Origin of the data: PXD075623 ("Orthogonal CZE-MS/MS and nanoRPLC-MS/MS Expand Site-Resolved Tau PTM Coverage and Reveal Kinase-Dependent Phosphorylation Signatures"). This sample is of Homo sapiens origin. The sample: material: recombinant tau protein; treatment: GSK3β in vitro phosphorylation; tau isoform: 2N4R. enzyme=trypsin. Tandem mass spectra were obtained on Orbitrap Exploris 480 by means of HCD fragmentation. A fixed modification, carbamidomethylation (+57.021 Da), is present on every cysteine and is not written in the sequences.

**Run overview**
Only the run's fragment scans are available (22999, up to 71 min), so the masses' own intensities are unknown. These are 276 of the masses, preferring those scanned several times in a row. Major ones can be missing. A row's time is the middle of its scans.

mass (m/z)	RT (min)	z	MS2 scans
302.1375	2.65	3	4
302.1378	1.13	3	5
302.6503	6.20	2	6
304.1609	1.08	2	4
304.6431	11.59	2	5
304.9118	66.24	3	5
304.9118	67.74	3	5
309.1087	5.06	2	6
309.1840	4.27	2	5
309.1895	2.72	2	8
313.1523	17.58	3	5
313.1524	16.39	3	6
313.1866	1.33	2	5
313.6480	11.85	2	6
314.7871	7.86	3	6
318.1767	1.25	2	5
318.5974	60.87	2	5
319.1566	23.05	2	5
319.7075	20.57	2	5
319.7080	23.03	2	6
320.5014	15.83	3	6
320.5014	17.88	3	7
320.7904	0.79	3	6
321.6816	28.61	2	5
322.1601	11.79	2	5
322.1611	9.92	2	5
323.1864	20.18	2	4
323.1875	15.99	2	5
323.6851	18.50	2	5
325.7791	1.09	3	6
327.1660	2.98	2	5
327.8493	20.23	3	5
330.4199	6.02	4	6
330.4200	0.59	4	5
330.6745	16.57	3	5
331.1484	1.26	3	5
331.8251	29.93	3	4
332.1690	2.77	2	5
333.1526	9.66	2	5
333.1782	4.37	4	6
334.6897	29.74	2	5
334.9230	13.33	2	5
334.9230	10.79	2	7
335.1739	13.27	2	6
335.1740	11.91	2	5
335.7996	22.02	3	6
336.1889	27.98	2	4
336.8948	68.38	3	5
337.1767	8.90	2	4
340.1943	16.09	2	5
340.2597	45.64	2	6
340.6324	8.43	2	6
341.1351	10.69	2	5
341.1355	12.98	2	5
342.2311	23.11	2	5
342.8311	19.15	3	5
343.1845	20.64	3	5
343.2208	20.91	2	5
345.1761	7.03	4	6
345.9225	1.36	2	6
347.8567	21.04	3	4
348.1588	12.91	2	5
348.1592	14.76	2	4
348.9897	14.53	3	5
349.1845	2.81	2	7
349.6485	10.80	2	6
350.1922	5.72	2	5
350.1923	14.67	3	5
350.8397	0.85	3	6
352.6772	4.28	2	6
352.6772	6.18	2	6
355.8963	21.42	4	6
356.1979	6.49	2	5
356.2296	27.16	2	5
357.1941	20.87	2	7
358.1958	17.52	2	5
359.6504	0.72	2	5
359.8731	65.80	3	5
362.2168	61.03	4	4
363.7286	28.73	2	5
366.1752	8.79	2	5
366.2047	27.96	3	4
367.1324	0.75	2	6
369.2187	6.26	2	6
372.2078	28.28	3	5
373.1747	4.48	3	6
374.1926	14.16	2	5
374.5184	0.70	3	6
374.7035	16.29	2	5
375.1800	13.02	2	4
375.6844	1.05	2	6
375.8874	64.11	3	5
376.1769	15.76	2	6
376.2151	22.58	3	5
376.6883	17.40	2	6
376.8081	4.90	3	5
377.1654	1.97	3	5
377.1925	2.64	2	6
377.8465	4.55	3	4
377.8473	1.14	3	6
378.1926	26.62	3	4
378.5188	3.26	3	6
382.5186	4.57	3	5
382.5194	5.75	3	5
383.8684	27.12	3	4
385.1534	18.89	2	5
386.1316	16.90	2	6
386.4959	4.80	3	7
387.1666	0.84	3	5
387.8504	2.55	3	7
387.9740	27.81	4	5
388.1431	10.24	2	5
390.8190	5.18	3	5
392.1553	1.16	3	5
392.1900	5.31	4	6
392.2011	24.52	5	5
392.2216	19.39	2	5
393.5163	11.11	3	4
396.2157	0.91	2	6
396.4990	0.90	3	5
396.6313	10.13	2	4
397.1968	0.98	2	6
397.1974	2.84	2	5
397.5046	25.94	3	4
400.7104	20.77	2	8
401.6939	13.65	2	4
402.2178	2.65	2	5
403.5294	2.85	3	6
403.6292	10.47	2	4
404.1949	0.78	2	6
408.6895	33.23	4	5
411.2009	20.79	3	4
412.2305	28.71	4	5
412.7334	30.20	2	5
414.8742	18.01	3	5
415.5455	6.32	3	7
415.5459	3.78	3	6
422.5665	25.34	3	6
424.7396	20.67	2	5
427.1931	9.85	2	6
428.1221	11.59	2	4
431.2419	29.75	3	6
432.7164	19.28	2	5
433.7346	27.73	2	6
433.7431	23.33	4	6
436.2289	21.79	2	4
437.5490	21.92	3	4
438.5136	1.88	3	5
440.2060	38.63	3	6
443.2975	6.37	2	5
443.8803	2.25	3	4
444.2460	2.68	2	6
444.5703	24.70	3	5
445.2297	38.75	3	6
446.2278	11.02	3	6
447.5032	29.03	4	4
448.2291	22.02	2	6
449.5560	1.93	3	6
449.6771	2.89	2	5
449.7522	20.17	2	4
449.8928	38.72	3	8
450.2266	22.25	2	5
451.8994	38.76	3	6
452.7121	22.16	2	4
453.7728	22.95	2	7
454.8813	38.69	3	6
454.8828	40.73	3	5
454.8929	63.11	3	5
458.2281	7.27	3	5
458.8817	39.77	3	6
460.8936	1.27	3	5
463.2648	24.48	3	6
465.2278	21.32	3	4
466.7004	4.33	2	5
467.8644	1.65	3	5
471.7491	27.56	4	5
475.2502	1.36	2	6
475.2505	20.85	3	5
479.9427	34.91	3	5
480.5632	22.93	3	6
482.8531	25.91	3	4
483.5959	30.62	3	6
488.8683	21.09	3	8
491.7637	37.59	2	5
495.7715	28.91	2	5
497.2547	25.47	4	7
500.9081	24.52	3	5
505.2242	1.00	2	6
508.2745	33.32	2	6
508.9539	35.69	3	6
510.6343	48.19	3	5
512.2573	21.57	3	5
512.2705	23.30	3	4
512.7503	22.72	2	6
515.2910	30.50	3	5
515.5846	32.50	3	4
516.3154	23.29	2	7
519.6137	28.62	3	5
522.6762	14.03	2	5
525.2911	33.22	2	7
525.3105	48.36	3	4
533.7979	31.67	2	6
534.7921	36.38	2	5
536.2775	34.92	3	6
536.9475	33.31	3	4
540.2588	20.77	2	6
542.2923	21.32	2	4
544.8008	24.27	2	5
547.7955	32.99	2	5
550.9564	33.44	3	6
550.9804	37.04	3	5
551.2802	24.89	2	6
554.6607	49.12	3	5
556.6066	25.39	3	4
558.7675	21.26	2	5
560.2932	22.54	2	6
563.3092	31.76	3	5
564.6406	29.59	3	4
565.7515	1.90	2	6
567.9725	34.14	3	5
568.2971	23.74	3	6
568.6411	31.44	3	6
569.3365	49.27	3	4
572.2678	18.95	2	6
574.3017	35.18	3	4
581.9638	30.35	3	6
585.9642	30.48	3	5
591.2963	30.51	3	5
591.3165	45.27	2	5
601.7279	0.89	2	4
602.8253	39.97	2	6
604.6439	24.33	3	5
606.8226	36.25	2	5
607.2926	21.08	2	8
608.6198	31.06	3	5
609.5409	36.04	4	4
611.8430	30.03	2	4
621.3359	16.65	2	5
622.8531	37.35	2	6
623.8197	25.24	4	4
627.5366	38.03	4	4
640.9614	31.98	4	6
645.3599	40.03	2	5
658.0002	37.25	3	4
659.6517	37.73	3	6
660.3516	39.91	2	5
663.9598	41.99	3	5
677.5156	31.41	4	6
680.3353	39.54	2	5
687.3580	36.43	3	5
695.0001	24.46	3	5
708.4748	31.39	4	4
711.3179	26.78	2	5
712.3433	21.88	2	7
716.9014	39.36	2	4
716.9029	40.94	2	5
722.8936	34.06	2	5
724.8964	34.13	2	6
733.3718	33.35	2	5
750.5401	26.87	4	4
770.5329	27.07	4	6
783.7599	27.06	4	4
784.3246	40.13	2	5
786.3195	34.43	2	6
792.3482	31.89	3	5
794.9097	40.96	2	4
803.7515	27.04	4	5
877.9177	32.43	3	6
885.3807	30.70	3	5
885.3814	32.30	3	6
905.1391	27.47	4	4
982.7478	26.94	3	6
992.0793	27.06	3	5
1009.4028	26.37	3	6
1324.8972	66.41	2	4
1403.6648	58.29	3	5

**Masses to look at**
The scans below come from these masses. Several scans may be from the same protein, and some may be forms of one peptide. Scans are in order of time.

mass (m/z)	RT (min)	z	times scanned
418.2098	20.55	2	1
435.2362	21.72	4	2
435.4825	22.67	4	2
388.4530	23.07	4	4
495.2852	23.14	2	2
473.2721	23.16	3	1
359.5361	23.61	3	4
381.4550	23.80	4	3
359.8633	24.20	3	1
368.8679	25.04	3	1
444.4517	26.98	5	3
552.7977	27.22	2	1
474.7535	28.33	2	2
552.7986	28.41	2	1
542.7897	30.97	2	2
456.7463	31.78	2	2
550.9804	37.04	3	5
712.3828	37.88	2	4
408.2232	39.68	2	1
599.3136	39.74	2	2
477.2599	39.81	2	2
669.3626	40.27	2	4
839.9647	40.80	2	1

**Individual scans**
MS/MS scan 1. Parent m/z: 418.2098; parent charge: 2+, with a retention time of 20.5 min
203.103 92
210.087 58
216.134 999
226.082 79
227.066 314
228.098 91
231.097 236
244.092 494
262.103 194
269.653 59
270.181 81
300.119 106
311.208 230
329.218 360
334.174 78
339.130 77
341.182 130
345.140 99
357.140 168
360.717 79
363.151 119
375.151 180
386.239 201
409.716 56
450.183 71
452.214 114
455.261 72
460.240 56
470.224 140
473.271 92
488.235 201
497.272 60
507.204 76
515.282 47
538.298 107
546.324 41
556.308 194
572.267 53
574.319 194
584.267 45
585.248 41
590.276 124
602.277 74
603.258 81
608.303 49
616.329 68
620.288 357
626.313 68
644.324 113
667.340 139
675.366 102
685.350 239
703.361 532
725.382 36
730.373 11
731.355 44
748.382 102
Plausible peptides: {"SKIGSTEN": "very strong"}
Peak assignments:
ion	m/z
y2	262.103
y3	363.151
y4	450.183
y5	507.204
y6	620.288
y7	748.382
b2	216.134
b3	329.218
b4	386.239
b5	473.271
b6	574.319
b7	703.361
y2-H2O	244.092
y3-H2O	345.140
y6-H2O	602.277
y6-NH3	603.258
y7-H2O	730.373
y7-NH3	731.355
b3-H2O	311.208
b5-H2O	455.261
b6-H2O	556.308
b7-H2O	685.350
a6	546.324
a7	675.366
TE-CO internal	203.103
TE internal	231.097
GSTE internal	375.151

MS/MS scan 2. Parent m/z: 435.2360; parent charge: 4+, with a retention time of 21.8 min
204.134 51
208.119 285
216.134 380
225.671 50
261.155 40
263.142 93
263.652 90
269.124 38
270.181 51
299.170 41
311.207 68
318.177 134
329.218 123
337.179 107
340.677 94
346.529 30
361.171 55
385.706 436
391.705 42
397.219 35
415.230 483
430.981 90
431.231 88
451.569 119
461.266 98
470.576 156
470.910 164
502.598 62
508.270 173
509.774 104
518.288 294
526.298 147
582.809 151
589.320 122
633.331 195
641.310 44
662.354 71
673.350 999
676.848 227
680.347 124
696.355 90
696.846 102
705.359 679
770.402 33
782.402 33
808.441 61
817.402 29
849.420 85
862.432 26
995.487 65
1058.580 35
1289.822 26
Plausible peptides: {"SKIGSTENLKHQPGGGK": "very strong"}
Peak assignments:
ion	m/z
y2	204.134
y3	261.155
y4	318.177
y5	415.230
y5++	208.119
y7	680.347
y7++	340.677
y8	808.441
y9++	461.266
y10++	518.288
y11++	582.809
y12++	633.331
y13++	676.848
y13+++	451.569
y14++	705.359
y14+++	470.576
y15+++	508.270
b2	216.134
b3	329.218
b8	817.402
b10	1058.580
b12++	662.354
y10-NH3++	509.774
y14-H2O++	696.355
y14-NH3++	696.846
b3-H2O	311.207
b11-H2O++	589.320
prec-NH3++++	430.981
PGGG internal	269.124
prec-NH3++++ isotope	431.231
y14+++ isotope	470.910

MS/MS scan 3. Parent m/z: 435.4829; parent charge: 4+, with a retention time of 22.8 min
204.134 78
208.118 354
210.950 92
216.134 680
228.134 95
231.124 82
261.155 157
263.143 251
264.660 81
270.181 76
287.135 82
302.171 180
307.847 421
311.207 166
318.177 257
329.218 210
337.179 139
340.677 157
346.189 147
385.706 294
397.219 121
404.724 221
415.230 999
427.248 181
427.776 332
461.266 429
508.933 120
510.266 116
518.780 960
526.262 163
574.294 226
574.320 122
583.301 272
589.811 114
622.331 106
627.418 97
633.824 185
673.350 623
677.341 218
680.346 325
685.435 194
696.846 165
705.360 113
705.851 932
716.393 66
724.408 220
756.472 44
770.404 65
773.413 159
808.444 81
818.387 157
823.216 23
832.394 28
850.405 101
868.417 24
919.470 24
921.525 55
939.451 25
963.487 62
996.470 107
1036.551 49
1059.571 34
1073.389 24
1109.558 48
Against scan 2, the neutral mass is about 0.99 Da heavier. The peaks in common include scan 2's y3, y4, y5, y5++, y7, y7++, y8 and y9++. Shifted by that mass, divided by the ion's charge: that scan's b8 to 818.387, b10 to 1059.571, y10++ to 518.780, y11++ to 583.301, y12++ to 633.824.
Plausible peptides: {"SKIGSTEN(+0.98)LKHQPGGGK": "very strong"}
Peak assignments:
ion	m/z
y2	204.134
y3	261.155
y4	318.177
y5	415.230
y5++	208.118
y7	680.346
y7++	340.677
y8	808.444
y8++	404.724
y9	921.525
y9++	461.266
y9+++	307.847
y10	1036.551
y10++	518.780
y10+++	346.189
y11++	583.301
y12++	633.824
y13++	677.341
y14++	705.851
b2	216.134
b3	329.218
b6	574.320
b8	818.387
b10	1059.571
y6-NH3	526.262
y10-NH3++	510.266
y11-H2O++	574.294
y14-H2O++	696.846
b3-H2O	311.207
b5-H2O++	228.134
b11-H2O++	589.811

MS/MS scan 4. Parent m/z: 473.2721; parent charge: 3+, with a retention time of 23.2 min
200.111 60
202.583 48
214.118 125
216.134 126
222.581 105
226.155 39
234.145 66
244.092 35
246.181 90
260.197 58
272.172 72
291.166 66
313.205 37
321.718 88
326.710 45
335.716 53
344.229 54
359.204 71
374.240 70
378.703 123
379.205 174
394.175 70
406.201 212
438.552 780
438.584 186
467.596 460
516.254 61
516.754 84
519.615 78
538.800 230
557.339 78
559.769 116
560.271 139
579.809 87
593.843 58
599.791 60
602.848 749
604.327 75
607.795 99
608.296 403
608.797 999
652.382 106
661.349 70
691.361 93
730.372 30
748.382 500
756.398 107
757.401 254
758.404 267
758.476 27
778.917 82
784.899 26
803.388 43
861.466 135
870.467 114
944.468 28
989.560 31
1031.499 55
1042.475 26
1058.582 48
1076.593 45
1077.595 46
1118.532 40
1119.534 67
Plausible peptides: {"NVKSKIGSTENLK": "very strong"}
Peak assignments:
ion	m/z
y2	260.197
y3	374.240
y5	604.327
y6	691.361
y7	748.382
y8	861.466
y9	989.560
y10	1076.593
y10++	538.800
y11++	602.848
y12++	652.382
b2	214.118
b5	557.339
b6++	335.716
b11++	579.809
y7-H2O	730.372
y10-H2O	1058.582
y11-H2O++	593.843
b6-H2O++	326.710
prec-NH3+++	467.596
KSK internal	344.229
y10 isotope	1077.595

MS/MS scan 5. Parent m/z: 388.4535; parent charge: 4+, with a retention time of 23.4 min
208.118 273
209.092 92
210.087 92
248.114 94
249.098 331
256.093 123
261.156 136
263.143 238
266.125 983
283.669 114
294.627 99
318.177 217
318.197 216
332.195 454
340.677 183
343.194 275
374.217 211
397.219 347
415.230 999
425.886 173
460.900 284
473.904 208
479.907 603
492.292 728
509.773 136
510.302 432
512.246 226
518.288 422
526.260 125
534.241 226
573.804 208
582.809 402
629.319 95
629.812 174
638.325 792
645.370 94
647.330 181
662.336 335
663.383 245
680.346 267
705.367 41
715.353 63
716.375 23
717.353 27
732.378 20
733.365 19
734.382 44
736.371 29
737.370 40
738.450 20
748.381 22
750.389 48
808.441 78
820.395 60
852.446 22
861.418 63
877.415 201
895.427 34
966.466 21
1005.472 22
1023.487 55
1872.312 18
Compared with scan 2, this peptide measures about 187.13 Da lighter. Shared peaks include scan 2's y4, y5, y5++, y7, y7++, y8, y10++ and y11++.
Plausible peptides: {"IGST(+27.99)ENLKHQPGGGK": "moderate", "(+27.99)-IGSTENLKHQPGGGK": "very weak", "IGS(+27.99)TENLKHQPGGGK": "very weak"}
Peak assignments (best match):
ion	m/z
y3	261.156
y4	318.177
y5	415.230
y5++	208.118
y7	680.346
y7++	340.677
y8	808.441
y10++	518.288
y11++	582.809
y12++	647.330
y13+++	460.900
y14+++	479.907
y6-NH3	526.260
y10-NH3++	509.773
y11-H2O++	573.804
y12-H2O++	638.325
HQ internal	266.125

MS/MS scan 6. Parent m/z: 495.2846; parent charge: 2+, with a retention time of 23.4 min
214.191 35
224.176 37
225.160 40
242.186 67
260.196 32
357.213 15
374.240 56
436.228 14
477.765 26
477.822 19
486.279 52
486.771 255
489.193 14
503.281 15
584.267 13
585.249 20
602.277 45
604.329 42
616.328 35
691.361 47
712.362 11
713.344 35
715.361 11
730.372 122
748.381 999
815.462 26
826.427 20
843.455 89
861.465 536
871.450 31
Against scan 4, the neutral mass is about 428.24 Da lighter. Recurring here: scan 4's y2, y3, y5, y6, y7 and y8.
Plausible peptides: {"KIGSTENLK": "very strong"}
Peak assignments:
ion	m/z
y2	260.196
y3	374.240
y4	503.281
y5	604.329
y6	691.361
y7	748.381
y8	861.465
b2	242.186
b6	616.328
b7	730.372
b8	843.455
y3-NH3	357.213
b2-H2O	224.176
b2-NH3	225.160
b7-H2O	712.362
b7-NH3	713.344
b8-NH3	826.427
a2	214.191
a8	815.462
prec-H2O++	486.279
prec-NH3++	486.771

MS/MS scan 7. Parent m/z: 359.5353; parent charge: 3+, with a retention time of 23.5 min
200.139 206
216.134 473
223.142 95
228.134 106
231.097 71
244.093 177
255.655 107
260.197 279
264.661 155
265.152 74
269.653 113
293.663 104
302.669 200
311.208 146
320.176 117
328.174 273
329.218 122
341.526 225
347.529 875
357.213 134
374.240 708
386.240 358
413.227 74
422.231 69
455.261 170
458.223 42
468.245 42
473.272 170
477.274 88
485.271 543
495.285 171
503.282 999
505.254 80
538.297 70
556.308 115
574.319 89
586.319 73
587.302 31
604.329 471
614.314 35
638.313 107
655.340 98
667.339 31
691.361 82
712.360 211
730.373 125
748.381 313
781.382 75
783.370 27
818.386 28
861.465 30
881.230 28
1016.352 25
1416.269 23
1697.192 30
Against scan 6, the neutral mass is about 87.03 Da heavier. The peaks in common include scan 6's y2, y3, y4, y5, y6, y7 and y8. Moved by the same mass: scan 6's b2 to 329.218 (b3 here).
Plausible peptides: {"SKIGSTENLK": "very strong"}
Peak assignments:
ion	m/z
y2	260.197
y3	374.240
y4	503.282
y5	604.329
y5++	302.669
y6	691.361
y7	748.381
y8	861.465
y9++	495.285
b2	216.134
b3	329.218
b4	386.240
b5	473.272
b6	574.319
y3-NH3	357.213
y4-H2O	485.271
y5-H2O	586.319
y5-NH3	587.302
y5-H2O++	293.663
y7-H2O	730.373
y8-H2O++	422.231
b3-H2O	311.208
b5-H2O	455.261
b5-H2O++	228.134
b6-H2O	556.308
TE internal	231.097
EN internal	244.093
TENL internal	458.223

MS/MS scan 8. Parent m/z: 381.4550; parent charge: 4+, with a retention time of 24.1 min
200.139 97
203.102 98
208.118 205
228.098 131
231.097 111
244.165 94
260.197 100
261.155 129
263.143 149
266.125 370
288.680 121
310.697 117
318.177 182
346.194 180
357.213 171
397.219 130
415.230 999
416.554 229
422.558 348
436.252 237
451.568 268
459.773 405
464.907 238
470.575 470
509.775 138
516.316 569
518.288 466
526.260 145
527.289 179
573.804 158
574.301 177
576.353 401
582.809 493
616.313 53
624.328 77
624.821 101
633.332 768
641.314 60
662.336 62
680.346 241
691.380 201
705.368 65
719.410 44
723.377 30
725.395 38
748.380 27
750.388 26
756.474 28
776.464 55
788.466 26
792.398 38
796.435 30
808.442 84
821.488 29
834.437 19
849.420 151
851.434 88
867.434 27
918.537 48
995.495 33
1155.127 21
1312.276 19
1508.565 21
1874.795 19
Against scan 2, the neutral mass is about 215.12 Da lighter. Recurring here: scan 2's y5++, y7, y8, y10++, y11++, y12++, y13+++ and y14+++.
Plausible peptides: {"IGSTENLKHQPGGGK": "very strong"}
Peak assignments:
ion	m/z
y3	261.155
y4	318.177
y5	415.230
y5++	208.118
y7	680.346
y8	808.442
y10++	518.288
y11++	582.809
y12++	633.332
y12+++	422.558
y13+++	451.568
y14+++	470.575
y6-NH3	526.260
y10-NH3++	509.775
y11-H2O++	573.804
y11-NH3++	574.301
y12-H2O++	624.328
y12-NH3++	624.821
TE-CO internal	203.102
TE internal	231.097
HQ internal	266.125

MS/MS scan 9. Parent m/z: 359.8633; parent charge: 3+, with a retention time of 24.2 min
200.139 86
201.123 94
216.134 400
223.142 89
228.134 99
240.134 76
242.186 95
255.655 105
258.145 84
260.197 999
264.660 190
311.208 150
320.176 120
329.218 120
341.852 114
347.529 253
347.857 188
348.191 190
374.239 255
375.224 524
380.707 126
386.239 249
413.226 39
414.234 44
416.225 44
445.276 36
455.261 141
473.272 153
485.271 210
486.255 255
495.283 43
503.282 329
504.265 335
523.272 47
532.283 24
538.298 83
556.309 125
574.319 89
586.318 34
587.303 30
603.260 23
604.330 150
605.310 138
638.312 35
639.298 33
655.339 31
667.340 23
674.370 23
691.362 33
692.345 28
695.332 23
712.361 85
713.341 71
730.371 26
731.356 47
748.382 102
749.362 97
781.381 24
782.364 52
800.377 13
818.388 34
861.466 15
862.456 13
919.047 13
Against scan 7, the neutral mass is about 0.98 Da heavier. Shared peaks include scan 7's b2, b3, b4, b5, b6 and y2. Shifted by that mass: that scan's y3 to 375.224, y4 to 504.265, y5 to 605.310, y6 to 692.345, y7 to 749.362.
Plausible peptides: {"SKIGSTEN(+0.98)LK": "moderate", "SKIGSTENLK selected as M+1": "very weak"}
Peak assignments (best match):
ion	m/z
y2	260.197
y3	375.224
y4	504.265
y5	605.310
y6	692.345
y7	749.362
y8	862.456
b2	216.134
b3	329.218
b4	386.239
b5	473.272
b6	574.319
b8	818.388
y2-H2O	242.186
y4-H2O	486.255
y5-H2O	587.303
y7-H2O	731.356
b3-H2O	311.208
b5-H2O	455.261
b5-H2O++	228.134
b6-H2O	556.309
b8-H2O	800.377
a5	445.276
IGS-H2O internal	240.134
IGS internal	258.145

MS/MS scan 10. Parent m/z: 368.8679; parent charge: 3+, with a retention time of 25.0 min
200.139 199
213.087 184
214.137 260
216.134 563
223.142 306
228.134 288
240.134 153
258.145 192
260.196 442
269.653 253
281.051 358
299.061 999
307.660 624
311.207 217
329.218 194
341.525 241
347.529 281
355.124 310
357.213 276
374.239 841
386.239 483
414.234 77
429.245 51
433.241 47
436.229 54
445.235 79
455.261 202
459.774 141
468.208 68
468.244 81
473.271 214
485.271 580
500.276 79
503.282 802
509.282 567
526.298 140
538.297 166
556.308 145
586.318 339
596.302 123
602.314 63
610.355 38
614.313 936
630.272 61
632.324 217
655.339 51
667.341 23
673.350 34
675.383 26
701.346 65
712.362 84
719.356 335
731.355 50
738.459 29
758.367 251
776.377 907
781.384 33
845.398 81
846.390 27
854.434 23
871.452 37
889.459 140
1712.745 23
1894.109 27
Against scan 7, this peptide measures about 28.00 Da heavier. The peaks in common include scan 7's b2, b3, b4, b5, y2, y3 and y4. Moved by the same mass: that scan's b6 to 602.314, y5 to 632.324, y6 to 719.356, y7 to 776.377, y8 to 889.459.
Plausible peptides: {"SKIGST(+27.99)ENLK": "strong"}
Peak assignments:
ion	m/z
y2	260.196
y3	374.239
y4	503.282
y5	632.324
y6	719.356
y7	776.377
y8	889.459
y8++	445.235
y9++	509.282
b2	216.134
b3	329.218
b4	386.239
b5	473.271
b6	602.314
b7	731.355
b8	845.398
y3-NH3	357.213
y4-H2O	485.271
y5-H2O	614.313
y5-H2O++	307.660
y6-H2O	701.346
y7-H2O	758.367
y8-H2O	871.452
y8-H2O++	436.229
y9-H2O++	500.276
b3-H2O	311.207
b5-H2O	455.261
b5-H2O++	228.134
IGS-H2O internal	240.134
IGS internal	258.145

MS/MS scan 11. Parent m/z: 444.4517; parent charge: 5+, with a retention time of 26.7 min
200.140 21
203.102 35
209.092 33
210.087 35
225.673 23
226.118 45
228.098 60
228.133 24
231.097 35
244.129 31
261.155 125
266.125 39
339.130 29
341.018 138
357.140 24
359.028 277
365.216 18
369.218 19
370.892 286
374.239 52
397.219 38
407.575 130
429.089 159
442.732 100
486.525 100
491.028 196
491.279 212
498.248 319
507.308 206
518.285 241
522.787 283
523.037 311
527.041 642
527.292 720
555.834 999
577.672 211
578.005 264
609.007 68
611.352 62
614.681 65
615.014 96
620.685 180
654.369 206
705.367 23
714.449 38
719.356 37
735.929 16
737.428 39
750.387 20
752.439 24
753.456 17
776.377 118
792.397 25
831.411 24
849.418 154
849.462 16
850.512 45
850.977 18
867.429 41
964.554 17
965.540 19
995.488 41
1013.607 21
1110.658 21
Compared with scan 8, the neutral mass is about 695.43 Da heavier. Shifted by that mass, divided by the ion's charge: scan 8's y4 to 1013.607 (y10 here), y5 to 1110.658 (y11 here), y5++ to 555.834 (y11++ here), y12+++ to 654.369 (y18+++ here).
Plausible peptides: {"IGSTENLKHQPGGGKVQIINK": "strong"}
Peak assignments:
ion	m/z
y2	261.155
y3	374.239
y6	714.449
y10	1013.607
y10++	507.308
y11	1110.658
y11++	555.834
y11+++	370.892
y14++	752.439
y16+++	577.672
y17+++	620.685
y18+++	654.369
y2-NH3	244.129
y12-NH3++	611.352
PGGGK internal	397.219
y16+++ isotope	578.005

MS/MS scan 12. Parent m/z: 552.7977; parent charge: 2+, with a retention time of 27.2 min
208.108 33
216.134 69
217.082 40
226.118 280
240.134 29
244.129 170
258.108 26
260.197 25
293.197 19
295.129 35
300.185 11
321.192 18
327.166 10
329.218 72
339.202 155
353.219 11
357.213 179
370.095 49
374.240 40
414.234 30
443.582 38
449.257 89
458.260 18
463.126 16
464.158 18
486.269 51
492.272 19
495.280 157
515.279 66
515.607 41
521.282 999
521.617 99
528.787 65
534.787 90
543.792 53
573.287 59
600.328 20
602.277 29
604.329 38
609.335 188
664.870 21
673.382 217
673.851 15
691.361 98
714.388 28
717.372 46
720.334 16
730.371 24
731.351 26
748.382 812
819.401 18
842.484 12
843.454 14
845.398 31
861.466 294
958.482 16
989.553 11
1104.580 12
Plausible peptides: {"(+27.99)-SKIGSTENLK": "weak", "S(+27.99)KIGSTENLK": "weak"}
Peak assignments (best match):
ion	m/z
y2	260.197
y3	374.240
y5	604.329
y6	691.361
y7	748.382
y8	861.466
y9	989.553
y9++	495.280
b2	244.129
b3	357.213
b4	414.234
b7	731.351
b8	845.398
b9	958.482
y7-H2O	730.371
y8-H2O	843.454
b2-H2O	226.118
b3-H2O	339.202
a2	216.134
a3	329.218
prec-H2O++	543.792
prec	1104.580

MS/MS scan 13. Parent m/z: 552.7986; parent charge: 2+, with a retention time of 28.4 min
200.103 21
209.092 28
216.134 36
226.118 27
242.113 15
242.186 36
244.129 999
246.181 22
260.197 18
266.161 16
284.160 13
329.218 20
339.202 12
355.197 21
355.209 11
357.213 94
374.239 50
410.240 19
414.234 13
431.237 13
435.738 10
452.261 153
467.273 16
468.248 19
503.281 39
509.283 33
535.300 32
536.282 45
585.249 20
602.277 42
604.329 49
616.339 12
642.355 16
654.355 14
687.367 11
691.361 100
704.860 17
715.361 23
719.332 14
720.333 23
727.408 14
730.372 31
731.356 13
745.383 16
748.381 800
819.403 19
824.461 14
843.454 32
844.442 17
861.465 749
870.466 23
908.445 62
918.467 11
The same neutral mass as scan 10, in a different charge state, but 3 min later. A modification may sit on another residue here, which would move the fragments between the two sites. Recurring here: scan 10's b7, y2, y3, y4 and y9++.
Plausible peptides: {"SK(+27.99)IGSTENLK": "strong"}
Peak assignments:
ion	m/z
y2	260.197
y3	374.239
y4	503.281
y5	604.329
y6	691.361
y7	748.381
y8	861.465
y8++	431.237
y9++	509.283
b2	244.129
b3	357.213
b4	414.234
b7	731.356
y2-H2O	242.186
y7-H2O	730.372
y8-H2O	843.454
y8-NH3	844.442
b2-H2O	226.118
b3-H2O	339.202
a2	216.134
a3	329.218

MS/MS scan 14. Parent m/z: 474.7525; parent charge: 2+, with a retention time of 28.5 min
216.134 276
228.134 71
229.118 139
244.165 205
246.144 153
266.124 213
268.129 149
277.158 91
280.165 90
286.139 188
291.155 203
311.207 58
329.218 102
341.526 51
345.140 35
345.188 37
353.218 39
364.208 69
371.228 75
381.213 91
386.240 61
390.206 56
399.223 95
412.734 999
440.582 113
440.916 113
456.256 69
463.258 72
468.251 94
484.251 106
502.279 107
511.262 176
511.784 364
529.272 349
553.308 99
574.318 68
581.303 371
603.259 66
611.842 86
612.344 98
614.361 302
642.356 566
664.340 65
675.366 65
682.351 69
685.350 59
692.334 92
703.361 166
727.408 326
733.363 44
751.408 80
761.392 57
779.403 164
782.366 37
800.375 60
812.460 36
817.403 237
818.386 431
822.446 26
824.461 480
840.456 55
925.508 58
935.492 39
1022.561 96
Against scan 1, the neutral mass is about 113.09 Da heavier. Shared peaks include that scan's b2, b3, b4, b6 and b7.
Plausible peptides: {"SKIGSTENL": "very strong"}
Peak assignments:
ion	m/z
y2	246.144
b2	216.134
b3	329.218
b4	386.240
b6	574.318
b7	703.361
b8	817.403
y2-NH3	229.118
y6-NH3	603.259
b3-H2O	311.207
b5-H2O++	228.134
b7-H2O	685.350
b8-NH3	800.375
a7	675.366

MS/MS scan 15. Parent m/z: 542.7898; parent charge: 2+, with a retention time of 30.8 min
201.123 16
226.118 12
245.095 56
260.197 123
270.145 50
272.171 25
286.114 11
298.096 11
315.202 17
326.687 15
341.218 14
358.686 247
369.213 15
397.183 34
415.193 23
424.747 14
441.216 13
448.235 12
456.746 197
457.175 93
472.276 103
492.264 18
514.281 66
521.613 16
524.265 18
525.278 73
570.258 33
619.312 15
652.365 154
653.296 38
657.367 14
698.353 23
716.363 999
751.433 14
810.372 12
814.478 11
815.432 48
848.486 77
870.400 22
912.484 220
Plausible peptides: {"TAPVPM(+15.99)PDLK": "very strong"}
Peak assignments:
ion	m/z
y2	260.197
y4	472.276
y5	619.312
y6	716.363
y6++	358.686
y7	815.432
y8	912.484
y8++	456.746
y9++	492.264
b3	270.145
b4	369.213
y6-CH4SO	652.365
y6-H2O	698.353
y6-CH4SO++	326.687
y7-CH4SO	751.433
y8-CH4SO	848.486
y8-CH4SO++	424.747
y8-NH3++	448.235
a4	341.218
PM(+15.99) internal	245.095
PVPM(+15.99) internal	441.216
PM(+15.99)PD internal	457.175
PM(+15.99)PDL internal	570.258
PVPM(+15.99)PD internal	653.296

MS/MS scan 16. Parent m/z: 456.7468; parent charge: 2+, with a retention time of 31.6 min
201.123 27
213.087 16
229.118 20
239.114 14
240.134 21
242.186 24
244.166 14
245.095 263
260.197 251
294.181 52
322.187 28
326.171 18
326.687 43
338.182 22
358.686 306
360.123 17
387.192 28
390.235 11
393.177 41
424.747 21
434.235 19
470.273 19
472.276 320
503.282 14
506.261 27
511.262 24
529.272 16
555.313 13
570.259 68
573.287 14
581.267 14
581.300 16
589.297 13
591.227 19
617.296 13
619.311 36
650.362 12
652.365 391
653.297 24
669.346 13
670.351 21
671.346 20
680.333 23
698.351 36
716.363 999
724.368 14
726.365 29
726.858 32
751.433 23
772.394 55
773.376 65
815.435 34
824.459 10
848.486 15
Relative to scan 15, this peptide measures about 172.09 Da lighter. The peaks in common include scan 15's y2, y4, y5, y6, y6++ and y7.
Plausible peptides: {"PVPM(+15.99)PDLK": "very strong"}
Peak assignments:
ion	m/z
y2	260.197
y4	472.276
y5	619.311
y6	716.363
y6++	358.686
y7	815.435
b3	294.181
b6	653.297
y2-H2O	242.186
y5-CH4SO	555.313
y6-CH4SO	652.365
y6-H2O	698.351
y6-CH4SO++	326.687
y7-CH4SO	751.433
b6-CH4SO	589.297
prec-CH4SO++	424.747
DL-CO internal	201.123
PD internal	213.087
DL internal	229.118
PM(+15.99) internal	245.095
PDL internal	326.171
M(+15.99)PD internal	360.123
PM(+15.99)PDL internal	570.259

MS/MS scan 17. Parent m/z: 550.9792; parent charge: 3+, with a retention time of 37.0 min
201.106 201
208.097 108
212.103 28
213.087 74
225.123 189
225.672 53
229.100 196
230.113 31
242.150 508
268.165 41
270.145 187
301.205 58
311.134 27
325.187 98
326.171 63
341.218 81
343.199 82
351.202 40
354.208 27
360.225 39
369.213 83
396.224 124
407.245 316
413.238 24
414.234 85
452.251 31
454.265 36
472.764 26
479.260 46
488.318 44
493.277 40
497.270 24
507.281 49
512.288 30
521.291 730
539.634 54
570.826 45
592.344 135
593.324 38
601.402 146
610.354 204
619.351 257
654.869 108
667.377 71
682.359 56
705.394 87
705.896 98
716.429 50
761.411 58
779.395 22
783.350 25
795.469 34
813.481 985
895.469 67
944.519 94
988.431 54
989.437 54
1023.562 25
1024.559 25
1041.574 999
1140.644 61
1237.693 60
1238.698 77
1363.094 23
Plausible peptides: {"LQTAPVPMPDLKNVK": "very strong"}
Peak assignments:
ion	m/z
y3	360.225
y4	488.318
y5	601.402
y5++	301.205
y6	716.429
y7	813.481
y7++	407.245
y8	944.519
y8++	472.764
y9	1041.574
y9++	521.291
y10	1140.644
y10++	570.826
y11	1237.693
y11++	619.351
y12++	654.869
y13++	705.394
b2	242.150
b3	343.199
b4	414.234
b6	610.354
y7-H2O	795.469
y9-H2O	1023.562
y9-H2O++	512.288
b2-NH3	225.123
b3-H2O	325.187
b3-NH3	326.171
b4-H2O	396.224
b5-H2O	493.277
b6-H2O	592.344
b6-NH3	593.324
PM-CO internal	201.106
QT-H2O internal	212.103
PD internal	213.087
PM internal	229.100
QT internal	230.113
APV internal	268.165
TAP internal	270.145
TAPV internal	369.213
PDLK internal	454.265
PDLKNV internal	667.377
PMPDLK internal	682.359
y13++ isotope	705.896
y9-H2O isotope	1024.559
y11 isotope	1238.698

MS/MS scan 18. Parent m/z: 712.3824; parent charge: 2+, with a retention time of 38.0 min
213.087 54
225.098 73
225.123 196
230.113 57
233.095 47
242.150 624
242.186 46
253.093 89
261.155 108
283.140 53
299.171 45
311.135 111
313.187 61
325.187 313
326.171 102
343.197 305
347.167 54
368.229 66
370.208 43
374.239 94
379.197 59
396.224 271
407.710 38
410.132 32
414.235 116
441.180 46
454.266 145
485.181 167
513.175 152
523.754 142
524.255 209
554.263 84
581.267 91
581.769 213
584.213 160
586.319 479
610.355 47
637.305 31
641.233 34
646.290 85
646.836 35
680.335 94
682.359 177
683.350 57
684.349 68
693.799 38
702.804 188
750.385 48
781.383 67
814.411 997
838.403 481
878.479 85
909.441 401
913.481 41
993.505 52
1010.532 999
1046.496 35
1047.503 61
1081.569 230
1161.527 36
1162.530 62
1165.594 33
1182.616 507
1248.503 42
Relative to scan 17, the neutral mass is about 227.17 Da lighter. Recurring here: scan 17's b2, b3, b4 and b6. Moved by the same mass, divided by the ion's charge: scan 17's y4 to 261.155 (y2 here), y5 to 374.239 (y3 here), y7 to 586.319 (y5 here), y9 to 814.411 (y7 here), y9++ to 407.710 (y7++ here).
Plausible peptides: {"LQTAPVPMPDLKN": "very strong"}
Peak assignments:
ion	m/z
y2	261.155
y3	374.239
y5	586.319
y7	814.411
y7++	407.710
y8	913.481
y9	1010.532
y10	1081.569
y11	1182.616
b2	242.150
b3	343.197
b4	414.235
b6	610.355
y9-NH3	993.505
y11-NH3	1165.594
y12-H2O++	646.836
b2-NH3	225.123
b3-H2O	325.187
b3-NH3	326.171
b4-H2O	396.224
PD internal	213.087
QT internal	230.113
LK internal	242.186
PMPD internal	441.180
PDLK internal	454.266
PMPDL internal	554.263
PVPMPD internal	637.305
PMPDLK internal	682.359

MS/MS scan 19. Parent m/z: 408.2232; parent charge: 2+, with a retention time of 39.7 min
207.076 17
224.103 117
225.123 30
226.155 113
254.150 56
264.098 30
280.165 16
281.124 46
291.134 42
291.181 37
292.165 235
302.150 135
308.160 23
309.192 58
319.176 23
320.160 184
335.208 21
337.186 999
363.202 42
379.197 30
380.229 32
Plausible peptides: unknown

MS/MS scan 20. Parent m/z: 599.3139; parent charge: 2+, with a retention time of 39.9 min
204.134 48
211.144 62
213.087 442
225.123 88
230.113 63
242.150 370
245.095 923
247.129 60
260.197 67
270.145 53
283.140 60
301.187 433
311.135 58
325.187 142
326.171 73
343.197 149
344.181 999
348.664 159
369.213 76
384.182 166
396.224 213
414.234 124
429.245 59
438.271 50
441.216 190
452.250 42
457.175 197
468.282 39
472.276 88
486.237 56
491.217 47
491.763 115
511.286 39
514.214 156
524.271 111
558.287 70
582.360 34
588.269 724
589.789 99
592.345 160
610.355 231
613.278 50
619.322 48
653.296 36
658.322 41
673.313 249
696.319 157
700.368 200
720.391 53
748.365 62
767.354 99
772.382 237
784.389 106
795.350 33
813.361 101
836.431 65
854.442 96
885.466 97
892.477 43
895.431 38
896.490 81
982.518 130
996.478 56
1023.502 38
Compared with scan 18, the neutral mass is about 226.14 Da lighter. Recurring here: that scan's b2, b3, b4 and b6. Moved by the same mass: scan 18's y7 to 588.269 (y5 here), y9 to 784.389 (y7 here).
Plausible peptides: {"LQTAPVPM(+15.99)PDL": "very strong"}
Peak assignments:
ion	m/z
y2	247.129
y3	344.181
y4	491.217
y5	588.269
y7	784.389
b2	242.150
b3	343.197
b4	414.234
b5	511.286
b6	610.355
b8	854.442
y5-CH4SO	524.271
y7-CH4SO	720.391
y9-CH4SO	892.477
b2-NH3	225.123
b3-H2O	325.187
b3-NH3	326.171
b4-H2O	396.224
b6-H2O	592.345
b8-H2O	836.431
a6	582.360
TAP internal	270.145
TAPV internal	369.213
PVPM(+15.99) internal	441.216
PM(+15.99)PD internal	457.175
PVPM(+15.99)PD internal	653.296

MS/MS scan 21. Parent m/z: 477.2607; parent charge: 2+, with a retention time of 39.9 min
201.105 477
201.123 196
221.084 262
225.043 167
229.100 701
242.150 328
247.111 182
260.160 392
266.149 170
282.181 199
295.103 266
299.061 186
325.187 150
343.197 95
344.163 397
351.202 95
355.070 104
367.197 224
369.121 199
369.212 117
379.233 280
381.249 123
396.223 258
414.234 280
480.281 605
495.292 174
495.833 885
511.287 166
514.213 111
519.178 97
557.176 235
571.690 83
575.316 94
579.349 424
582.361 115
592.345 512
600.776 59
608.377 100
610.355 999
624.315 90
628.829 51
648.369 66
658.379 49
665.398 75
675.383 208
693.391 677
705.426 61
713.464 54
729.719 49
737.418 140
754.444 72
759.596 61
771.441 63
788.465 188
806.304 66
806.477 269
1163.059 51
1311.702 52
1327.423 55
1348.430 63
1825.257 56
Relative to scan 18, the neutral mass is about 470.24 Da lighter. The peaks in common include that scan's b2, b3, b4 and b6. Moved by the same mass: that scan's y7 to 344.163 (y3 here).
Plausible peptides: {"LQTAPVPMP": "very strong"}
Peak assignments:
ion	m/z
y2	247.111
y3	344.163
b2	242.150
b3	343.197
b4	414.234
b5	511.287
b6	610.355
y2-H2O	229.100
b3-H2O	325.187
b4-H2O	396.223
b6-H2O	592.345
a6	582.361
TAPV internal	369.212

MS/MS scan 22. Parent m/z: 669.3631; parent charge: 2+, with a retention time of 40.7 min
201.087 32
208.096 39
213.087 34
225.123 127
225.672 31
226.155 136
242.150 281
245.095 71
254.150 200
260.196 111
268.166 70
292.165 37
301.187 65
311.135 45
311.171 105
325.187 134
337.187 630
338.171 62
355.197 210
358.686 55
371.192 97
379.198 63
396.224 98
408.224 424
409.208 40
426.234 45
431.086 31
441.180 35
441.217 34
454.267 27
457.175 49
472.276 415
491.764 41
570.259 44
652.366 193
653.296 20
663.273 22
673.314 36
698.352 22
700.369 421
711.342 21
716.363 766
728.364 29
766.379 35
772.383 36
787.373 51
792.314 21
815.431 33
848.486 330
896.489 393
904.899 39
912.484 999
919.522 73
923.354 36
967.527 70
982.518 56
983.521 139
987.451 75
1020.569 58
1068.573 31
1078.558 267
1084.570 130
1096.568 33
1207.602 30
Plausible peptides: {"LQT(+27.99)APVPMPDLK": "strong"}
Peak assignments:
ion	m/z
y2	260.196
y4	472.276
y6	700.369
y8	896.489
y9	967.527
y10	1096.568
b2	242.150
b3	371.192
y4-H2O	454.267
y10-H2O	1078.558
y11-NH3	1207.602
b2-NH3	225.123
APV internal	268.166
PMPD internal	441.180

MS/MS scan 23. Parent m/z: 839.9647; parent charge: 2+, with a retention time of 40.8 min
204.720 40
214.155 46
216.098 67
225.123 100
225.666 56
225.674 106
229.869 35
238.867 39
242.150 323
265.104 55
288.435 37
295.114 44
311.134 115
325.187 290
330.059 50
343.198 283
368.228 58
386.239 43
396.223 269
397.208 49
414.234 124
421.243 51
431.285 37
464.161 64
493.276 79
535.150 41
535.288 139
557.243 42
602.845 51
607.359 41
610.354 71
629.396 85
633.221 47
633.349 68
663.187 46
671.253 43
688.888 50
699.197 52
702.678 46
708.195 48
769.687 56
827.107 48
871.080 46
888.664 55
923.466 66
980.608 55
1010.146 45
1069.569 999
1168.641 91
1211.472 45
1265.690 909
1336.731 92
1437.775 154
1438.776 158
Plausible peptides: {"LQTAPVPMPDLK(+27.99)NVK": "weak", "LQTAPVPMPDLKNVK(+27.99)": "weak"}
Peak assignments (best match):
ion	m/z
y5	629.396
y7++	421.243
y9	1069.569
y9++	535.288
y10	1168.641
y11	1265.690
y11++	633.349
y12	1336.731
y13	1437.775
b2	242.150
b3	343.198
b4	414.234
b6	610.354
b2-NH3	225.123
b3-H2O	325.187
b4-H2O	396.223
b4-NH3	397.208
b5-H2O	493.276
a2	214.155
a4	386.239
y13 isotope	1438.776

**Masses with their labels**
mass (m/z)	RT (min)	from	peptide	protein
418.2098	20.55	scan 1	SKIGSTEN	MAPT
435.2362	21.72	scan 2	SKIGSTENLKHQPGGGK	MAPT
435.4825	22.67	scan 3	SKIGSTEN(+0.98)LKHQPGGGK	MAPT
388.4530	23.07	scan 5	IGST(+27.99)ENLKHQPGGGK (site uncertain)	MAPT
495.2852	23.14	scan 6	KIGSTENLK	MAPT
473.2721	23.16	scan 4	NVKSKIGSTENLK	MAPT
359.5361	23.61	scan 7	SKIGSTENLK	MAPT
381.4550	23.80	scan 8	IGSTENLKHQPGGGK	MAPT
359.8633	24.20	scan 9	SKIGSTEN(+0.98)LK (uncertain)	MAPT
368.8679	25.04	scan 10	SKIGST(+27.99)ENLK	MAPT
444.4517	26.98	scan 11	IGSTENLKHQPGGGKVQIINK	MAPT
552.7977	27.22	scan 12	(+27.99)-SKIGSTENLK (site uncertain)	MAPT
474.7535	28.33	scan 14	SKIGSTENL	MAPT
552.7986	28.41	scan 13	SK(+27.99)IGSTENLK	MAPT
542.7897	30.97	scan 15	TAPVPM(+15.99)PDLK	MAPT
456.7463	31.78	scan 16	PVPM(+15.99)PDLK	MAPT
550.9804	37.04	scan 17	LQTAPVPMPDLKNVK	MAPT
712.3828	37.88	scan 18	LQTAPVPMPDLKN	MAPT
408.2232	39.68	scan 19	unlabelled	-
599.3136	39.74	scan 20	LQTAPVPM(+15.99)PDL	MAPT
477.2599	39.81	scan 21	LQTAPVPMP	MAPT
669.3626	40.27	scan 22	LQT(+27.99)APVPMPDLK	MAPT
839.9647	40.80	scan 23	LQTAPVPMPDLK(+27.99)NVK (site uncertain)	MAPT

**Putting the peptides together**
- Scans 1, 2, 3, 4, 5, 6, 7, 8, 9, 10, 11, 12, 13, 14, 15, 16, 17, 18, 20, 21, 22 and 23: 15 peptides of Microtubule-associated protein tau (MAPT, P10636). These scans cover residues 560-597 of its 758 residues.